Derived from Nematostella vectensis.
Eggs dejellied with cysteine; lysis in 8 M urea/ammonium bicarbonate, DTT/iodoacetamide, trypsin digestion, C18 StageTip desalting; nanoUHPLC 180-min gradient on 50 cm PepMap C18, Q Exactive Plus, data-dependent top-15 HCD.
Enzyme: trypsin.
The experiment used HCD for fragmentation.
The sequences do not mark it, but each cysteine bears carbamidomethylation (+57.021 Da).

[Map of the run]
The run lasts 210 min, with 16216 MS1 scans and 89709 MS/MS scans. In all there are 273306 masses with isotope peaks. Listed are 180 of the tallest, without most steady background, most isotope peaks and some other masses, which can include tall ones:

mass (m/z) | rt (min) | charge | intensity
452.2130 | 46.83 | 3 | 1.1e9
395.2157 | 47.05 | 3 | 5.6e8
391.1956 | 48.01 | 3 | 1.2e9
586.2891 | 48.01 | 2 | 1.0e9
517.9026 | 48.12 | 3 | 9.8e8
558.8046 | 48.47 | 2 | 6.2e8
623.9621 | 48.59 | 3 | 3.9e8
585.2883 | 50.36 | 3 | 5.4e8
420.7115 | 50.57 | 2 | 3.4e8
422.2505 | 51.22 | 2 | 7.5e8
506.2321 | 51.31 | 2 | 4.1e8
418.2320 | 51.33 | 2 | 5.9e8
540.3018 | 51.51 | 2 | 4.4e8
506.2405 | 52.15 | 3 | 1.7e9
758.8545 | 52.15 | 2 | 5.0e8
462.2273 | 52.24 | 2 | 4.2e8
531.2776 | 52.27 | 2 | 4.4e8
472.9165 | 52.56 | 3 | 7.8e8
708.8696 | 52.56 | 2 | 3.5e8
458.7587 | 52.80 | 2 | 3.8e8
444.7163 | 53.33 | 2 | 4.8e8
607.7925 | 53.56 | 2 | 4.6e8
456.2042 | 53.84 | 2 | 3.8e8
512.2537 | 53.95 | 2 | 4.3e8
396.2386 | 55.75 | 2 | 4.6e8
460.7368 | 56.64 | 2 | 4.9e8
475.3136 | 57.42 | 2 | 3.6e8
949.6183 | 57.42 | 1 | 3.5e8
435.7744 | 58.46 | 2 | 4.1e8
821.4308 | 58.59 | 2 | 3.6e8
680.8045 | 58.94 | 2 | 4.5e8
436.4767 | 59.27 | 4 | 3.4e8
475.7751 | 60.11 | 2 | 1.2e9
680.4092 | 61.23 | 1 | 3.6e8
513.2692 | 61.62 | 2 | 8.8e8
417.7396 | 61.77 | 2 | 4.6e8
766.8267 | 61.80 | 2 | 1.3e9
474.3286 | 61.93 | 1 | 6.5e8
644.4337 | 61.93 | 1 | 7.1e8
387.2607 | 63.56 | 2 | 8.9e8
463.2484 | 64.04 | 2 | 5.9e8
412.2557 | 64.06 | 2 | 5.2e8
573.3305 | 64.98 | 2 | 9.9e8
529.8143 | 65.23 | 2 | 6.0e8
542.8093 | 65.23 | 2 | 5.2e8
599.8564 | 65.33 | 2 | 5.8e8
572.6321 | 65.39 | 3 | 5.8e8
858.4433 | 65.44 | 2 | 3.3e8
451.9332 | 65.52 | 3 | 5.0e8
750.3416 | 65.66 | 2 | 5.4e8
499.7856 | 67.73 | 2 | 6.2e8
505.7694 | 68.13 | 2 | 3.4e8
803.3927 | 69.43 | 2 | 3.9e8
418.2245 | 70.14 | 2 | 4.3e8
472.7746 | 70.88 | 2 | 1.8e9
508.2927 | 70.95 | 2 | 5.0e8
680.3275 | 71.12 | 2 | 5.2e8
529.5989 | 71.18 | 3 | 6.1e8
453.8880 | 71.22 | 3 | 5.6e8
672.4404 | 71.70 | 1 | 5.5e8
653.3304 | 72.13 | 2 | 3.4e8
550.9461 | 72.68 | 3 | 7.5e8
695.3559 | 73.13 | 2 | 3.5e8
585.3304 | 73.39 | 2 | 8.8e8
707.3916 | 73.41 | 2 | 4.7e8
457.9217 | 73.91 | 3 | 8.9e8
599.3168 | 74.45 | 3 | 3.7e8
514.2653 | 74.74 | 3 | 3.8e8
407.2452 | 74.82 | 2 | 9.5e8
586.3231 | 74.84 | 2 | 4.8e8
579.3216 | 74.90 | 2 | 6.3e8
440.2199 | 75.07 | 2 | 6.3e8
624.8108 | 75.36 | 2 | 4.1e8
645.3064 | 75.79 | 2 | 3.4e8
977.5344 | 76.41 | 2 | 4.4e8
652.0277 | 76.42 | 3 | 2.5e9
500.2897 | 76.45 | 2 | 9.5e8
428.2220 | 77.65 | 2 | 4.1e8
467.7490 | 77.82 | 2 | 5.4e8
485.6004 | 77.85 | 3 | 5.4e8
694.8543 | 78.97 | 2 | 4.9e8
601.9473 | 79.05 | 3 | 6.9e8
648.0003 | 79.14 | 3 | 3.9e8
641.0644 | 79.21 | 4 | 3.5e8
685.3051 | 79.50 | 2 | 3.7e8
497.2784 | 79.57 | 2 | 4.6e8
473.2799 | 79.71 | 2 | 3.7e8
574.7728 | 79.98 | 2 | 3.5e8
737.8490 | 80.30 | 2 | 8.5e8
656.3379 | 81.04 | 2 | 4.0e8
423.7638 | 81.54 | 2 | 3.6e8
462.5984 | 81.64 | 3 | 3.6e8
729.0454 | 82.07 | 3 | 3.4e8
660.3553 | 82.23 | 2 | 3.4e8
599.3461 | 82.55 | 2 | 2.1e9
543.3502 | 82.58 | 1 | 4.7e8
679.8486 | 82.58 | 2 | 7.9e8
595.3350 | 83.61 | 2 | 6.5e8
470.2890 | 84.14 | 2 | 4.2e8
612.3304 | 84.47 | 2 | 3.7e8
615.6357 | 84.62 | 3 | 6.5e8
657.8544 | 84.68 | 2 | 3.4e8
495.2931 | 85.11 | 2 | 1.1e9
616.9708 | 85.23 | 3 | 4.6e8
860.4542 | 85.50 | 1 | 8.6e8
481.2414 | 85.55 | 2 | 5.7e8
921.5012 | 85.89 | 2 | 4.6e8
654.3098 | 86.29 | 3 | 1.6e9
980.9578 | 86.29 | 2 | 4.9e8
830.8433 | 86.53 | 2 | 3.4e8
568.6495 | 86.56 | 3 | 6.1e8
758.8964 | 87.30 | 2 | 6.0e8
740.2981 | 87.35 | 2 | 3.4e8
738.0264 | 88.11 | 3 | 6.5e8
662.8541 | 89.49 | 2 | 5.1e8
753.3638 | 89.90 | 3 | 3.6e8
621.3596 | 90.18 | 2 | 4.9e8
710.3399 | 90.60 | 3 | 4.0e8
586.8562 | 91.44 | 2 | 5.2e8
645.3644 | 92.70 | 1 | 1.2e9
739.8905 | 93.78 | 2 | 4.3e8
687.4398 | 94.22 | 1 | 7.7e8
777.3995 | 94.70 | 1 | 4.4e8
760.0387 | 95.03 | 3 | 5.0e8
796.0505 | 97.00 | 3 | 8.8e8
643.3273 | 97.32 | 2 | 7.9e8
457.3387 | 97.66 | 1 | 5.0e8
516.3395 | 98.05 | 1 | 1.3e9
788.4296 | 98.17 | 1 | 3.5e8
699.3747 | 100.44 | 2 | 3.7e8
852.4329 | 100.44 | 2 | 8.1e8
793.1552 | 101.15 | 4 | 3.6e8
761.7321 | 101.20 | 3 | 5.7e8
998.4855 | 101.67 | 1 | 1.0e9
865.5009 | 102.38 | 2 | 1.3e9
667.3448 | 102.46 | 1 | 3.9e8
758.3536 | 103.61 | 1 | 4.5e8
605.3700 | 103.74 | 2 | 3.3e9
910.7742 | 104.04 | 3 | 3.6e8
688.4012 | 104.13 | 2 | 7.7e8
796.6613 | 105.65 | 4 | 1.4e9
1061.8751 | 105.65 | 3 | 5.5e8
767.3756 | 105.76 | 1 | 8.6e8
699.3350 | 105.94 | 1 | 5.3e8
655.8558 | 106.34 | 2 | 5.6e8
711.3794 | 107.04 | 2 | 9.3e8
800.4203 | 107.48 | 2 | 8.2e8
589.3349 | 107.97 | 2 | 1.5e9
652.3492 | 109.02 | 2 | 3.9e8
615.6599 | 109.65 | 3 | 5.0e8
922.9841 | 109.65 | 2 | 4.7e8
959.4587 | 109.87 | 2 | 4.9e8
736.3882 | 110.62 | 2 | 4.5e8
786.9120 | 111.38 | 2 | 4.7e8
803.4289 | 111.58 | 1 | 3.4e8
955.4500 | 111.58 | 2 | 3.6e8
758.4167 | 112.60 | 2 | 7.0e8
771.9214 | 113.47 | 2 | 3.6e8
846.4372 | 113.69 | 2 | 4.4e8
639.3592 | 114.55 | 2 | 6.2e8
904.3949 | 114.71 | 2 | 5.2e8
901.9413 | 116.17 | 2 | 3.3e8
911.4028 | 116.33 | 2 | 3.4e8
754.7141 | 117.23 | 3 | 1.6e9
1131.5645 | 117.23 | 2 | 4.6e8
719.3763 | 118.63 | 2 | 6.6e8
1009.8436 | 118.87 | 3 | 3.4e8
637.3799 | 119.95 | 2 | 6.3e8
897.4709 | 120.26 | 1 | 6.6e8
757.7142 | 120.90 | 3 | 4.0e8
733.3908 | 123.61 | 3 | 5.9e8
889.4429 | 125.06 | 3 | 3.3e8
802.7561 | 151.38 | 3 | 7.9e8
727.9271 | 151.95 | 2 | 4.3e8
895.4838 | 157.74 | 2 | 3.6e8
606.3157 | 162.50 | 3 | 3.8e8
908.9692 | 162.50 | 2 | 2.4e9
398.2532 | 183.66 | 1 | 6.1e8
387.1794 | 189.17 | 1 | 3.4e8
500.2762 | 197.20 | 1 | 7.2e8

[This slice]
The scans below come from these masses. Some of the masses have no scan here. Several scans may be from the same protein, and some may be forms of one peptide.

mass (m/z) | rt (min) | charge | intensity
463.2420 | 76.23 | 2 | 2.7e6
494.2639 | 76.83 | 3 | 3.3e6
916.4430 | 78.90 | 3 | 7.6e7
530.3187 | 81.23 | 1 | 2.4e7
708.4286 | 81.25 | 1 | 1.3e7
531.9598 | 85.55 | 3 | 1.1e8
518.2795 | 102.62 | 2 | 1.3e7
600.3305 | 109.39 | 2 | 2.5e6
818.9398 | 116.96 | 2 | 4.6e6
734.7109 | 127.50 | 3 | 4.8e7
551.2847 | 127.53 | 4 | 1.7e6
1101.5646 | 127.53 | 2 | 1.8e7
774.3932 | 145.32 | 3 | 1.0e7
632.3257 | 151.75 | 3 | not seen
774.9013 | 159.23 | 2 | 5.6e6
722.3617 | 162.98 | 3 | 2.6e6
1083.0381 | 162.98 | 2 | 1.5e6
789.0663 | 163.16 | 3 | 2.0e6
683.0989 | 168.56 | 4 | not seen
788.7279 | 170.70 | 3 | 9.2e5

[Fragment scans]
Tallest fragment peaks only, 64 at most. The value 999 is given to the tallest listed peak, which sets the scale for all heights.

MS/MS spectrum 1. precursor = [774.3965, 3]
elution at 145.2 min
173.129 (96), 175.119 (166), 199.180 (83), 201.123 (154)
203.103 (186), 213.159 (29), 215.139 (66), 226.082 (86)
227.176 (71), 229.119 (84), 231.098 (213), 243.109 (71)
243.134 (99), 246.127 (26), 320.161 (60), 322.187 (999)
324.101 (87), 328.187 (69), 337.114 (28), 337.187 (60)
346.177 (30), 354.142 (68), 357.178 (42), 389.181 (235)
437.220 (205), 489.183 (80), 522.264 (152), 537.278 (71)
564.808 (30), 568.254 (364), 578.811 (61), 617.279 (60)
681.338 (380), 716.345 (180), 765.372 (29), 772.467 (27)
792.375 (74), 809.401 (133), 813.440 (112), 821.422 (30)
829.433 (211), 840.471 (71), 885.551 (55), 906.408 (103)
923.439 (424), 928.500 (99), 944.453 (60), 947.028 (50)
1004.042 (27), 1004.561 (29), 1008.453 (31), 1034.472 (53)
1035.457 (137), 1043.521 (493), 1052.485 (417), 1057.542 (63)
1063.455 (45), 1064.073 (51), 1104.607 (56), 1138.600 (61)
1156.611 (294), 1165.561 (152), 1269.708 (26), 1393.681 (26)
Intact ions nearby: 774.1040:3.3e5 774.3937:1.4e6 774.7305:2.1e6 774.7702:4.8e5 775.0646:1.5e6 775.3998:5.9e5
Proposed sequence: TEEEKVIVDILENQLMDFR (prob. 99%)
From: glutathione transferase (NEMVEDRAFT_v1g184426, A7S183)
Peaks accounted for:
y1	175.119
y2	322.187
y3	437.220
y4	568.254
y5	681.338
y6	809.401
y7	923.439
y8	1052.485
y9	1165.561
y11	1393.681
b2	231.098
b4	489.183
b5	617.279
b6	716.345
b7	829.433
b8	928.500
b9	1043.521
b9²⁺	522.264
b10	1156.611
b10²⁺	578.811
b11	1269.708
y6-NH3	792.375
y7-NH3	906.408
y8-H2O	1034.472
y8-NH3	1035.457
b10-H2O	1138.600
a2	203.103
int IL-CO	199.180
int DI-CO	201.123
int VI	213.159
int LE-CO	215.139
int IL	227.176
int DI	229.119
int NQ	243.109
int LE	243.134
int IVD	328.187
int LEN	357.178

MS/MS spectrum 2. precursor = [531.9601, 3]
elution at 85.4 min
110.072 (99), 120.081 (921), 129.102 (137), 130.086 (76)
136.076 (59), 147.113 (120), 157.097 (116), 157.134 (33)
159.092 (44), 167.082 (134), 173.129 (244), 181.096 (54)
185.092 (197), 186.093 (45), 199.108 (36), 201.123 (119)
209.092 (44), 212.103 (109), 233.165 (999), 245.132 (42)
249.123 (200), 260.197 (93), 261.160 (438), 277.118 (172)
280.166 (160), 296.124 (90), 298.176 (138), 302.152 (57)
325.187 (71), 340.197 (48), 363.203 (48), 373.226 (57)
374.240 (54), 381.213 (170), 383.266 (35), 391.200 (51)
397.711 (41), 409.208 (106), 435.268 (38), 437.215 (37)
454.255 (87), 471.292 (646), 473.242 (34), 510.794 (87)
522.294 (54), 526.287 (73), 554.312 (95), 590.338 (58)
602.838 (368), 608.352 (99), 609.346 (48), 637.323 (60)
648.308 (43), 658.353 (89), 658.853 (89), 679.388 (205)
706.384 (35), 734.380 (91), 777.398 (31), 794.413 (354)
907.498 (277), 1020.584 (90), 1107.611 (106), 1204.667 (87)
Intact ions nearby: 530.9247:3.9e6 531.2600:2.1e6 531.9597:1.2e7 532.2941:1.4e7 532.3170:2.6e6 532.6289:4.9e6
Proposed sequence: IFEPSLLDAHPNLK (prob. 99%)
From: glutathione transferase (NEMVEDRAFT_v1g184426, A7S183)
Peaks accounted for:
y1	147.113
y2	260.197
y3	374.240
y4	471.292
y5	608.352
y6	679.388
y6²⁺	340.197
y7	794.413
y7²⁺	397.711
y8	907.498
y8²⁺	454.255
y9	1020.584
y9²⁺	510.794
y10	1107.611
y10²⁺	554.312
y11	1204.667
y11²⁺	602.838
b2	261.160
y1-H2O	129.102
y1-NH3	130.086
y12-H2O²⁺	658.353
a2	233.165
parent-NH3³⁺	526.287
int PS-CO	157.097
int PS-H2O	167.082
int SL-CO	173.129
int PS	185.092
int SL	201.123
int PN	212.103
int FE-CO	249.123
int FE	277.118
int PSL-H2O	280.166
int PSL	298.176
int PNL	325.187
int LDAH	437.215
imm. H	110.072
imm. F	120.081
y12-H2O²⁺ M+1	658.853

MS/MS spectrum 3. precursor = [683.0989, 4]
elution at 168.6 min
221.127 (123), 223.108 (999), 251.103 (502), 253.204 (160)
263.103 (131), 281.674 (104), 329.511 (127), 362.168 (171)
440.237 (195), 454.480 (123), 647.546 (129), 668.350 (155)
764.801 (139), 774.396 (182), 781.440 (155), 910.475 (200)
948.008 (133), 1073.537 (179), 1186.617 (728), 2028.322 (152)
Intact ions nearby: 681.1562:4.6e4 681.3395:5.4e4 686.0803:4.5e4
Proposed sequence: SYLAGDNLTFVDFVLYELLDQHR with an M+1 precursor (prob. 90%)
From: glutathione transferase (NEMVEDRAFT_v1g184426, A7S183)
Peaks accounted for:
y3	440.237
y5	668.350
y6	781.440
y7	910.475
y8	1073.537
y9	1186.617
y12²⁺	774.396
b2	251.103
a2	223.108
int DF	263.103

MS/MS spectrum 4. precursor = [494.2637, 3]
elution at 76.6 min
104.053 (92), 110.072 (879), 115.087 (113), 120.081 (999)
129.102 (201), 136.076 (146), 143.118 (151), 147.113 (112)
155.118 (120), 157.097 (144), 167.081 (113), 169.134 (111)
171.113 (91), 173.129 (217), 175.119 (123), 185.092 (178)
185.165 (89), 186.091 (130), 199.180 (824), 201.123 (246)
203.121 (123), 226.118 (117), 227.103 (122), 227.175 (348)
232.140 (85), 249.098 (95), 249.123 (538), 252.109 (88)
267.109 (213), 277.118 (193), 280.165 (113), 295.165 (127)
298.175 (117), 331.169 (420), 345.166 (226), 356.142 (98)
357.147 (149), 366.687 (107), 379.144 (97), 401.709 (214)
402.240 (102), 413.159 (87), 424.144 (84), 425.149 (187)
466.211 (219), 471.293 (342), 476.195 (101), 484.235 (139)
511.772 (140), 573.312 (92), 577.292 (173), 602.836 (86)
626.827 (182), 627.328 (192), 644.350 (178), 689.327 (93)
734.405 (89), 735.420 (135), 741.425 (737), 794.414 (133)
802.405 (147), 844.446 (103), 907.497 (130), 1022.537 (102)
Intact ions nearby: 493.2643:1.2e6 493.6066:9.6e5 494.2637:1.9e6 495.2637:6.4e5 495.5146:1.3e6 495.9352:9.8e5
Compared with scan 2, this peptide measures about 113.09 Da lighter. Shared peaks include that scan's y1, y4, y7, y8 and y11²⁺.
Proposed sequence: FEPSLLDAHPNLK (prob. 75%) or something unlisted (prob. 25%)
From: glutathione transferase (NEMVEDRAFT_v1g184426, A7S183), if the peptide is right
Peaks accounted for:
y1	147.113
y4	471.293
y7	794.414
y8	907.497
y11²⁺	602.836
b2	277.118
b7	802.405
y1-H2O	129.102
a2	249.123
int PSL-H2O	280.165
int PSL	298.175
imm. H	110.072
imm. F	120.081

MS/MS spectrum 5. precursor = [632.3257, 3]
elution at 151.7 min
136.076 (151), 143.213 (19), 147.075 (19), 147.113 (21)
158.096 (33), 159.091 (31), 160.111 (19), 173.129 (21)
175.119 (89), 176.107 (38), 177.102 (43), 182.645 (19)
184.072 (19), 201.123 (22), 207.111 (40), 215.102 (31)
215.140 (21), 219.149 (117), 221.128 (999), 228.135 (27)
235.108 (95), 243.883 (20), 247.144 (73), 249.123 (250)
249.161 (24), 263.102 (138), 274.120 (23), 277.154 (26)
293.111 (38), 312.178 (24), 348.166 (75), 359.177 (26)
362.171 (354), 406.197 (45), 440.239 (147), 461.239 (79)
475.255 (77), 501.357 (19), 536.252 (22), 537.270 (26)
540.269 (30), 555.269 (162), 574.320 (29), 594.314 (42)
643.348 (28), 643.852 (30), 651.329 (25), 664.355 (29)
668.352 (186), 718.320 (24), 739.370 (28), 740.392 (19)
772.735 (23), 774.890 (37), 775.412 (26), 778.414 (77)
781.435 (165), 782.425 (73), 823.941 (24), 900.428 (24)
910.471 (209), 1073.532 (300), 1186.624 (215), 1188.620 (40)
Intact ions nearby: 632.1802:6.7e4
Proposed sequence: TFVDFVLYELLDQHR (prob. 99%)
From: glutathione transferase (NEMVEDRAFT_v1g184426, A7S183)
Peaks accounted for:
y1	175.119
y2	312.178
y3	440.239
y4	555.269
y5	668.352
y6	781.435
y7	910.471
y8	1073.532
y8²⁺	537.270
y9	1186.624
y10²⁺	643.348
y13²⁺	823.941
b2	249.123
y5-NH3	651.329
a2	221.128
int VD	215.102
int FV-CO	219.149
int DF-CO	235.108
int FV	247.144
int LY-CO	249.161
int DF	263.102
int LY	277.154
int YE	293.111
int FVD	362.171
int LYE	406.197
int VDFV	461.239
int DFVL	475.255
imm. Y	136.076
y10²⁺ M+1	643.852

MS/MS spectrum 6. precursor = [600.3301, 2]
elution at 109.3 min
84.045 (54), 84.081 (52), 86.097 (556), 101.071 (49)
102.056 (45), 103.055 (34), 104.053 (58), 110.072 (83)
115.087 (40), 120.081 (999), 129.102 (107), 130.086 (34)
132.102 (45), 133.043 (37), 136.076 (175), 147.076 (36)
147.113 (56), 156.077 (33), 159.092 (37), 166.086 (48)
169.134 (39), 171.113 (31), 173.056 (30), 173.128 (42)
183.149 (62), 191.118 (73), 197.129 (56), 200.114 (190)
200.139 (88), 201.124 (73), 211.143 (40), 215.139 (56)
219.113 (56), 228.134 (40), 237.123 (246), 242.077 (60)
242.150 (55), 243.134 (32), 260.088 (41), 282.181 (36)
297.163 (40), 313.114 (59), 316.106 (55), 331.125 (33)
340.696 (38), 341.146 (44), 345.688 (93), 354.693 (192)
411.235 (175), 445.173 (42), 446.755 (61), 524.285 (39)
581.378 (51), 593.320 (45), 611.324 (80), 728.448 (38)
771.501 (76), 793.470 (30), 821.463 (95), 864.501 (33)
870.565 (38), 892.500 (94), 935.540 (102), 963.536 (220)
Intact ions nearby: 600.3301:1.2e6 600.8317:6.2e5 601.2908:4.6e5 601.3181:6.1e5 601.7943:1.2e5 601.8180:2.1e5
Proposed sequence: [Carbamyl]-RPINSPIAAFA (prob. 85%) or something unlisted (prob. 15%)
From: glutathione transferase (NEMVEDRAFT_v1g184426, A7S183)
Peaks accounted for:
y2	237.123
b1	200.114
b2	297.163
b5	611.324
b6²⁺	354.693
b7	821.463
b7²⁺	411.235
b8	892.500
b8²⁺	446.755
b9	963.536
y2-H2O	219.113
b5-H2O	593.320
b6-H2O²⁺	345.688
a7	793.470
a8	864.501
a9	935.540
int PI-CO	183.149
int IN-CO	200.139
int PI	211.143
int IN	228.134
int PIA	282.181
imm. L/I	86.097
imm. F	120.081

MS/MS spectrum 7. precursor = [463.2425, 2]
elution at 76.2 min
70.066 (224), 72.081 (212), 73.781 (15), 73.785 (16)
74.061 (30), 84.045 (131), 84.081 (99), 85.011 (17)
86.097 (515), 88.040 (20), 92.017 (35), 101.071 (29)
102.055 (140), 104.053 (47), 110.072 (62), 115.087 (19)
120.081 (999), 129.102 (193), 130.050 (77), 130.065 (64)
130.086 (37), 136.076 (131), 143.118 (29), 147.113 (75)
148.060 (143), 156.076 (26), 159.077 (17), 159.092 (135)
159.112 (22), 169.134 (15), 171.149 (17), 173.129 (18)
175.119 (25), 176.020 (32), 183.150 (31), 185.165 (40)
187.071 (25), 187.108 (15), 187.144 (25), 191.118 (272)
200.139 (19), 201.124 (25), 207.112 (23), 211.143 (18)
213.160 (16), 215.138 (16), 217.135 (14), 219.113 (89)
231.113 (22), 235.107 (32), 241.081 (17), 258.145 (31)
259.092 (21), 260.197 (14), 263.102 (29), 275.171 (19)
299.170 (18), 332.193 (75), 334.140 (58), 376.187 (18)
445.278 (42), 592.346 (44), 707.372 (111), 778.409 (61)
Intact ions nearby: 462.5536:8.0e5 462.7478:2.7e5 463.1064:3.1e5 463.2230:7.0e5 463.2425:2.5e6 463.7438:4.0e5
Proposed sequence: FADFLGQK (prob. 99%)
From: glutathione transferase (NEMVEDRAFT_v1g184426, A7S183)
Peaks accounted for:
y1	147.113
y2	275.171
y3	332.193
y4	445.278
y5	592.346
y6	707.372
y7	778.409
b2	219.113
b3	334.140
y1-H2O	129.102
y1-NH3	130.086
y2-NH3	258.145
a2	191.118
int AD-CO	159.077
int AD	187.071
int DF-CO	235.107
int DF	263.102
int LGQ	299.170
int DFL	376.187
imm. Q-NH3	84.045
imm. K-NH3	84.081
imm. L/I	86.097
imm. D	88.040
imm. Q	101.071
imm. F	120.081

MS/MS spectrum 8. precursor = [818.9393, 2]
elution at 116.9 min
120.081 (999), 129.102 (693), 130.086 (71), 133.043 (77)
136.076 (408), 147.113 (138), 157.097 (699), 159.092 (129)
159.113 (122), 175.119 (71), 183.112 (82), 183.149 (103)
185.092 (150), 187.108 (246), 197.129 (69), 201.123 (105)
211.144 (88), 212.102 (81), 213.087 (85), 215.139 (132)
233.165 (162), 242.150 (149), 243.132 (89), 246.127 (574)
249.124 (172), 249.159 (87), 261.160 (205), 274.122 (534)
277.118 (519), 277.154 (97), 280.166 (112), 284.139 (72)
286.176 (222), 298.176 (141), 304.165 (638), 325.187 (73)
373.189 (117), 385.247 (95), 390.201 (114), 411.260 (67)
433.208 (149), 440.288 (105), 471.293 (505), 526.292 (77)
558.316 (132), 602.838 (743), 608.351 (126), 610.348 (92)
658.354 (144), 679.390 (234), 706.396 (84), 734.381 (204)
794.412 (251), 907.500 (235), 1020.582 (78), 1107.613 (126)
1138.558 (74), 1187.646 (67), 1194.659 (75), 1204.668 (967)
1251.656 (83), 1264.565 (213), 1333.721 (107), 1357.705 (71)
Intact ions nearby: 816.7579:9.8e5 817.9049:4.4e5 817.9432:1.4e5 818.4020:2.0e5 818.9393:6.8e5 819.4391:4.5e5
Relative to scan 2, this peptide measures about 43.01 Da heavier. Recurring here: that scan's y5, y6, y7, y8, y9, y10, y11 and y11²⁺. Shifted by that mass: scan 2's b2 to 304.165.
Proposed sequence: [Carbamyl]-IFEPSLLDAHPNLK (prob. 90%)
From: glutathione transferase (NEMVEDRAFT_v1g184426, A7S183)
Peaks accounted for:
y1	147.113
y4	471.293
y5	608.351
y6	679.390
y7	794.412
y8	907.500
y9	1020.582
y10	1107.613
y11	1204.668
y11²⁺	602.838
y12	1333.721
b1	157.097
b2	304.165
b3	433.208
y1-NH3	130.086
y11-NH3	1187.646
y12-H2O²⁺	658.354
a1	129.102
int SL-H2O	183.112
int PS	185.092
int SL	201.123
int PN	212.102
int FE-CO	249.124
int FE	277.118
int PSL-H2O	280.166
int PSL	298.176
int PNL	325.187
int PSLL	411.260
imm. F	120.081

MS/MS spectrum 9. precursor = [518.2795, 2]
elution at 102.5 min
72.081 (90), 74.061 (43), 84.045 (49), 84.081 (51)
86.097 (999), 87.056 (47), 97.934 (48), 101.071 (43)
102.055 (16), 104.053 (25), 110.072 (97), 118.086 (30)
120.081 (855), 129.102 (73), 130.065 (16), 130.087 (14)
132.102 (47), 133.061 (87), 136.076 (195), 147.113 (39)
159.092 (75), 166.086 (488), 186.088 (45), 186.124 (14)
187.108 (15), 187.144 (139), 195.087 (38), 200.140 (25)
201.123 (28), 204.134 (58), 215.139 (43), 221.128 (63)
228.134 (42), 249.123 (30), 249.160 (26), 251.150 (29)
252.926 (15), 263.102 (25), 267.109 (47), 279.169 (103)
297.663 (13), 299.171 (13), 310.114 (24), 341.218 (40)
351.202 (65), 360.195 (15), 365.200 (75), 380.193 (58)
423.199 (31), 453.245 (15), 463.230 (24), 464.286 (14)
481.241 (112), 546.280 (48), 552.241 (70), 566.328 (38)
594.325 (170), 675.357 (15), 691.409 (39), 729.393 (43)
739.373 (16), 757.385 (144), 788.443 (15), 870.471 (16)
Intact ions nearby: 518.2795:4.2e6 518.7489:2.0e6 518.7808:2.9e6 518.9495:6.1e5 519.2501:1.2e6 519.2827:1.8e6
Proposed sequence: HLEYTLFL (prob. 75%) or HLETYLFL (prob. 10%) or something unlisted (prob. 15%)
Two adjacent residues could be the other way round.
From: Myosin motor domain-containing protein (NEMVEDRAFT_v1g151177, A7T9D0), if the peptide is right
Peaks accounted for (first sequence):
y1	132.102
y2	279.169
b2	251.150
b3	380.193
b6	757.385
b6-H2O	739.373
a6	729.393
int TL-CO	187.144
int TL	215.139
imm. T	74.061
imm. E-H2O	84.045
imm. L/I	86.097
imm. E	102.055
imm. H	110.072
imm. F	120.081
imm. Y	136.076

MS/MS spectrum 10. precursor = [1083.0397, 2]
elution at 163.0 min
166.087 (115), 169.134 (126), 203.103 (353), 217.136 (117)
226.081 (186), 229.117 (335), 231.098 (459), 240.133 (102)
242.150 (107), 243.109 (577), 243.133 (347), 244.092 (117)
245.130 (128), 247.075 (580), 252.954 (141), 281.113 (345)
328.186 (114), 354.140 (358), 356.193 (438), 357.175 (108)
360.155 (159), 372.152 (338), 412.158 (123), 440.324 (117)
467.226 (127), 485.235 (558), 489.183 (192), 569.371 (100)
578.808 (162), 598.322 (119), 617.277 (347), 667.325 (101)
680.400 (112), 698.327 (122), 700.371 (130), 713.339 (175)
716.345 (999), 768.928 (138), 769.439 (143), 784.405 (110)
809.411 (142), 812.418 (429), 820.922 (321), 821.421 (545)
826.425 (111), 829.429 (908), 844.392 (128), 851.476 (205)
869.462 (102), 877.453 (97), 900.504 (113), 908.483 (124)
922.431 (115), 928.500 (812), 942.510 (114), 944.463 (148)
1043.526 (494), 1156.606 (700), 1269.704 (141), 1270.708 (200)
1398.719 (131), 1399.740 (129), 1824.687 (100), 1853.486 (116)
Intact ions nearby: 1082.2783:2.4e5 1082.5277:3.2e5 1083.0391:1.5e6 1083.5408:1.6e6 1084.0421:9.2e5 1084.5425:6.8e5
Compared with scan 1, the neutral mass is about 156.10 Da lighter. Recurring here: scan 1's b5, b6, b7, b8, b9, b10, b10²⁺ and b11. Shifted by that mass: that scan's y2 to 166.087 (y1 here), y3 to 281.113 (y2 here), y4 to 412.158 (y3 here).
Proposed sequence: TEEEKVIVDILENQLMDF (prob. 99%)
From: glutathione transferase (NEMVEDRAFT_v1g184426, A7S183)
Peaks accounted for:
y1	166.087
y2	281.113
y3	412.158
b2	231.098
b4	489.183
b5	617.277
b6	716.345
b7	829.429
b8	928.500
b9	1043.526
b10	1156.606
b10²⁺	578.808
b11	1269.704
b14²⁺	820.922
b15²⁺	877.453
b6-H2O	698.327
a2	203.103
a8	900.504
int LM-CO	217.136
int EN-H2O	226.081
int DI	229.117
int QL	242.150
int NQ	243.109
int LE	243.133
int EN	244.092
int LM	245.130
int MD	247.075
int IVD	328.186
int ENQ-H2O	354.140
int NQL	356.193
int LEN	357.175
int ENQ	372.152
int KVIV	440.324
int LENQ	485.235
b14²⁺ M+1	821.421
b11 M+1	1270.708

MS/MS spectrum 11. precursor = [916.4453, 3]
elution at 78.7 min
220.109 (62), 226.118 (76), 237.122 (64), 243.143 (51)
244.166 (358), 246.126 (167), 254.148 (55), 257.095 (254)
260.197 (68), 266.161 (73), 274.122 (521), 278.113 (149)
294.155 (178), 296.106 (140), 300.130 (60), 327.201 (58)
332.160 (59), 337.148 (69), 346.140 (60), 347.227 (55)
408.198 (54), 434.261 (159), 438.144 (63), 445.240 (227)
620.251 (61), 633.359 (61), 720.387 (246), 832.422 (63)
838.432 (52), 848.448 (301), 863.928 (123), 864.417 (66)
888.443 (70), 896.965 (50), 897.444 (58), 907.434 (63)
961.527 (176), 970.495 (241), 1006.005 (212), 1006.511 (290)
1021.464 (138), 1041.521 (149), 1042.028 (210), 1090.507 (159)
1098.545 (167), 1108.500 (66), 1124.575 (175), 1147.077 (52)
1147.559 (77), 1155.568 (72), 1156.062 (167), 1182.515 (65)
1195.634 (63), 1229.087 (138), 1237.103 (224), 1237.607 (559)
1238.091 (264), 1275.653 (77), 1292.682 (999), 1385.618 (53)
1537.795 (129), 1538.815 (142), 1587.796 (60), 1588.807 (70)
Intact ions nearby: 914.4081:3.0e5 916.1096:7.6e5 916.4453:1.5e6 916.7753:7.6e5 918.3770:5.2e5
Proposed sequence: LCYNNAAFEENKPAYIQSAQSSIK with an M+1 precursor (prob. 98%)
From: glutathione transferase (NEMVEDRAFT_v1g184426, A7S183)
Peaks accounted for:
y2	260.197
y3	347.227
y4	434.261
y6	633.359
y7	720.387
y8	848.448
y9	961.527
y10	1124.575
y11	1195.634
y12	1292.682
y15²⁺	832.422
y16²⁺	896.965
y17²⁺	970.495
y18²⁺	1006.005
y19²⁺	1041.521
y20²⁺	1098.545
y21²⁺	1155.568
y22²⁺	1237.103
b2	274.122
y12-NH3	1275.653
y16-NH3²⁺	888.443
y21-NH3²⁺	1147.077
a2	246.126
int NK	243.143
int YN	278.113
int NNA	300.130
int PAY	332.160
int CYN	438.144
y18²⁺ M+1	1006.511
y19²⁺ M+1	1042.028
y21²⁺ M+1	1156.062
y22²⁺ M+1	1237.607

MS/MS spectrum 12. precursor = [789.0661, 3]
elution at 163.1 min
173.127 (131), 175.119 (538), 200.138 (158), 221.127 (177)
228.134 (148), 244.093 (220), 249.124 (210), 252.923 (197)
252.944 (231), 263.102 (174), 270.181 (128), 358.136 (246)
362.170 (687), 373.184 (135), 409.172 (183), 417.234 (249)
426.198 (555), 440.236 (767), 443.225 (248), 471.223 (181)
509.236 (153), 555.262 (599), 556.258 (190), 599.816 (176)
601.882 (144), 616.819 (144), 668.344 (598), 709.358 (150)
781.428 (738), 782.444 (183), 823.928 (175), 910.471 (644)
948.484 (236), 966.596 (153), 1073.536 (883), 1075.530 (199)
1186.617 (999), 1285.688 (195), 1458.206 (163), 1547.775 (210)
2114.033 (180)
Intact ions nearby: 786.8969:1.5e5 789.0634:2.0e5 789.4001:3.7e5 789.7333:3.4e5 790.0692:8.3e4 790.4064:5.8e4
Compared with scan 5, the neutral mass is about 470.22 Da heavier. The peaks in common include scan 5's y3, y4, y5, y6, y7, y8, y9 and y13²⁺.
Proposed sequence: AGDNLTFVDFVLYELLDQHR (prob. 99%)
From: glutathione transferase (NEMVEDRAFT_v1g184426, A7S183)
Peaks accounted for:
y1	175.119
y3	440.236
y4	555.262
y5	668.344
y6	781.428
y7	910.471
y8	1073.536
y9	1186.617
y10	1285.688
y12	1547.775
y13²⁺	823.928
b3	244.093
b4	358.136
b5	471.223
a5	443.225
int NL-CO	200.138
int TF-CO	221.127
int NL	228.134
int TF	249.124
int DF	263.102
int FVD	362.170
int FVDF	509.236

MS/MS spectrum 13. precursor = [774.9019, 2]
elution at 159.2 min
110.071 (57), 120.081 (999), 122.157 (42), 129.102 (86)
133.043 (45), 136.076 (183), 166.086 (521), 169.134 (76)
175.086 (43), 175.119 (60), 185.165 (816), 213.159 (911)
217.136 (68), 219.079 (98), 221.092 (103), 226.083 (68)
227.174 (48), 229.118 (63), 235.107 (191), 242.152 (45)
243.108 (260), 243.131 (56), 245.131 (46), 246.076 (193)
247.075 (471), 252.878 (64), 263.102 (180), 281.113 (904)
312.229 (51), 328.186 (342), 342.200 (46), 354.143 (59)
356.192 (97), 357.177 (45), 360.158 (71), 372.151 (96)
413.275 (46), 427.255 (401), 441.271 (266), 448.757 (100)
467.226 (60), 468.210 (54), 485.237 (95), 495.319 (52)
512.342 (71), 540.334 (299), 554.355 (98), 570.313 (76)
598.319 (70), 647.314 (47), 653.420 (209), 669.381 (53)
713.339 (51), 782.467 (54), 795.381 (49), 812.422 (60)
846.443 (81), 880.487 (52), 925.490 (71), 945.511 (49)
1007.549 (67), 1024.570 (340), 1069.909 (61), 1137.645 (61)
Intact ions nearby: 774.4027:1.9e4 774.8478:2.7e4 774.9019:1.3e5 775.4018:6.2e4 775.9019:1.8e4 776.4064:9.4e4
Relative to scan 10, this peptide measures about 616.28 Da lighter. Shared peaks include that scan's y1 and y2. Moved by the same mass: scan 10's b7 to 213.159 (b2 here), b8 to 312.229 (b3 here), b9 to 427.255 (b4 here), b10 to 540.334 (b5 here), b11 to 653.420 (b6 here).
Proposed sequence: VIVDILENQLMDF (prob. 99%)
From: glutathione transferase (NEMVEDRAFT_v1g184426, A7S183)
Peaks accounted for:
y1	166.086
y2	281.113
b2	213.159
b3	312.229
b4	427.255
b5	540.334
b6	653.420
b7	782.467
b9	1024.570
b10	1137.645
y2-H2O	263.102
b9-NH3	1007.549
a2	185.165
a5	512.342
int LM-CO	217.136
int MD-CO	219.079
int IL	227.174
int DI	229.118
int QL	242.152
int NQ	243.108
int LE	243.131
int LM	245.131
int MD	247.075
int IVD	328.186
int DIL	342.200
int ENQ-H2O	354.143
int NQL	356.192
int LEN	357.177
int LMD	360.158
int ENQ	372.151
int IVDI	441.271
int LENQ	485.237
imm. F	120.081

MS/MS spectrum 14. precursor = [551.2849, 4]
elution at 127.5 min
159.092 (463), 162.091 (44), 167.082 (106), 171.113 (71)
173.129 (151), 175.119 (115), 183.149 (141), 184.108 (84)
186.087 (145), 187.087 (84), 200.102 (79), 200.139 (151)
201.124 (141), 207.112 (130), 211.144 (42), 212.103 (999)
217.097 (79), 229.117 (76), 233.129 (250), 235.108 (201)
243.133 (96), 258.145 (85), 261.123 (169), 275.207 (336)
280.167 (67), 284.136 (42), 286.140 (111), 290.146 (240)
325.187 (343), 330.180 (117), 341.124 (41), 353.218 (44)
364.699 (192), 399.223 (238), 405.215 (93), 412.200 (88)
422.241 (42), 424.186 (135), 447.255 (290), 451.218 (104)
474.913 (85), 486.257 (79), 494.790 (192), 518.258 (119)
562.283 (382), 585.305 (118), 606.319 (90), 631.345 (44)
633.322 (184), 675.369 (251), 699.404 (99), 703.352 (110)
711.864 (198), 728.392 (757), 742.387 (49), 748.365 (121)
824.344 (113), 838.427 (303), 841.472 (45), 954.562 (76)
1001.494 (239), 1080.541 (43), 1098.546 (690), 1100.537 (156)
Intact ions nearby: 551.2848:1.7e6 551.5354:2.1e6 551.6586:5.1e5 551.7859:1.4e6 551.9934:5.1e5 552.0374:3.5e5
Proposed sequence: FSLGLDFPNLPYYIDGDKK (prob. 99%)
From: glutathione transferase (NEMVEDRAFT_v1g184426, A7S183)
Peaks accounted for:
y2	275.207
y4	447.255
y5	562.283
y6	675.369
y7	838.427
y8	1001.494
y9	1098.546
y10²⁺	606.319
y12²⁺	711.864
y12³⁺	474.913
b2	235.108
b4	405.215
b6	633.322
y9-H2O	1080.541
y12-NH3²⁺	703.352
b2-H2O	217.097
b3-H2O	330.180
a2	207.112
int SLG	258.145
int GLD	286.140
int PNL	325.187
int LGLD	399.223
int PNLP	422.241
int PYY	424.186
int PNLPY	585.305
int PNLPYY	748.365

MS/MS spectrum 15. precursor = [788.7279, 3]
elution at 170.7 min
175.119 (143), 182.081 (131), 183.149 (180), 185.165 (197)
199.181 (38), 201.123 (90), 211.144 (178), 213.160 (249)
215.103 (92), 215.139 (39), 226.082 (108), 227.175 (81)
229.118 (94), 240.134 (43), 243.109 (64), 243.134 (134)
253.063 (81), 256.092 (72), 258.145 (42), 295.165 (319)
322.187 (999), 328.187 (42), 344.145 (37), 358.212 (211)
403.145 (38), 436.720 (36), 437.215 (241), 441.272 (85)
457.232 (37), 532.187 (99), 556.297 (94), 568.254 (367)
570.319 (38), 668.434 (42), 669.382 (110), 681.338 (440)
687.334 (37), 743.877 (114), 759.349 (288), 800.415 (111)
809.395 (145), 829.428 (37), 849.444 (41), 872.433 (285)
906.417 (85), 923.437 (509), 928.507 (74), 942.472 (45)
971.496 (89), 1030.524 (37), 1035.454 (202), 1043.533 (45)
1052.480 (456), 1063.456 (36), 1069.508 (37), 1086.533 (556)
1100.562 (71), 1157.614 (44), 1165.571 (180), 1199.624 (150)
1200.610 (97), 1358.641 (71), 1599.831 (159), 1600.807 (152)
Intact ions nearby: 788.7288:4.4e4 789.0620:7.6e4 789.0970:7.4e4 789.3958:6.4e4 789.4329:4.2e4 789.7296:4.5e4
Proposed sequence: not identified

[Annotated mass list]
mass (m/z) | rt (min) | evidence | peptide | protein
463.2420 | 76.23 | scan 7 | FADFLGQK | glutathione transferase (A7S183)
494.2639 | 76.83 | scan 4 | FEPSLLDAHPNLK (uncertain) | glutathione transferase (A7S183), if the peptide is right
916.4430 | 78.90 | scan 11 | LCYNNAAFEENKPAYIQSAQSSIK with an M+1 precursor | glutathione transferase (A7S183)
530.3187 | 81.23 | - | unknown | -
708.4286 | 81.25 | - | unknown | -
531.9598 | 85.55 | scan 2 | IFEPSLLDAHPNLK | glutathione transferase (A7S183)
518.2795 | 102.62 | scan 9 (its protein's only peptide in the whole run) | HLEYTLFL (uncertain) | Myosin motor domain-containing protein (A7T9D0), if the peptide is right (rests on one peptide)
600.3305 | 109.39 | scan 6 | [Carbamyl]-RPINSPIAAFA | glutathione transferase (A7S183)
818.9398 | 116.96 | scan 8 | [Carbamyl]-IFEPSLLDAHPNLK | glutathione transferase (A7S183)
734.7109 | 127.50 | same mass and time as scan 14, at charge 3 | FSLGLDFPNLPYYIDGDKK | glutathione transferase (A7S183)
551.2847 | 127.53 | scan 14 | FSLGLDFPNLPYYIDGDKK | glutathione transferase (A7S183)
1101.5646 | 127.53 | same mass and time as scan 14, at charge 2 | FSLGLDFPNLPYYIDGDKK | glutathione transferase (A7S183)
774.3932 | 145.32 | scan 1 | TEEEKVIVDILENQLMDFR | glutathione transferase (A7S183)
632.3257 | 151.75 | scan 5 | TFVDFVLYELLDQHR | glutathione transferase (A7S183)
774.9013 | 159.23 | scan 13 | VIVDILENQLMDF | glutathione transferase (A7S183)
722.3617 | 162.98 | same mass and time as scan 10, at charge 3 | TEEEKVIVDILENQLMDF | glutathione transferase (A7S183)
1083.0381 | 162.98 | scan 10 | TEEEKVIVDILENQLMDF | glutathione transferase (A7S183)
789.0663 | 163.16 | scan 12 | AGDNLTFVDFVLYELLDQHR | glutathione transferase (A7S183)
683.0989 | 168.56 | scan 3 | SYLAGDNLTFVDFVLYELLDQHR with an M+1 precursor | glutathione transferase (A7S183)
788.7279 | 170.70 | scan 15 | unknown | -

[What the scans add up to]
- Scans 1, 2, 3, 5, 6, 7, 8, 10, 11, 12, 13 and 14: 11 peptides of glutathione transferase (NEMVEDRAFT_v1g184426, A7S183). These scans cover residues 46-64, 88-106, 112-135, 137-181 and 205-215 of its 215 residues. Scan 4 may belong here too.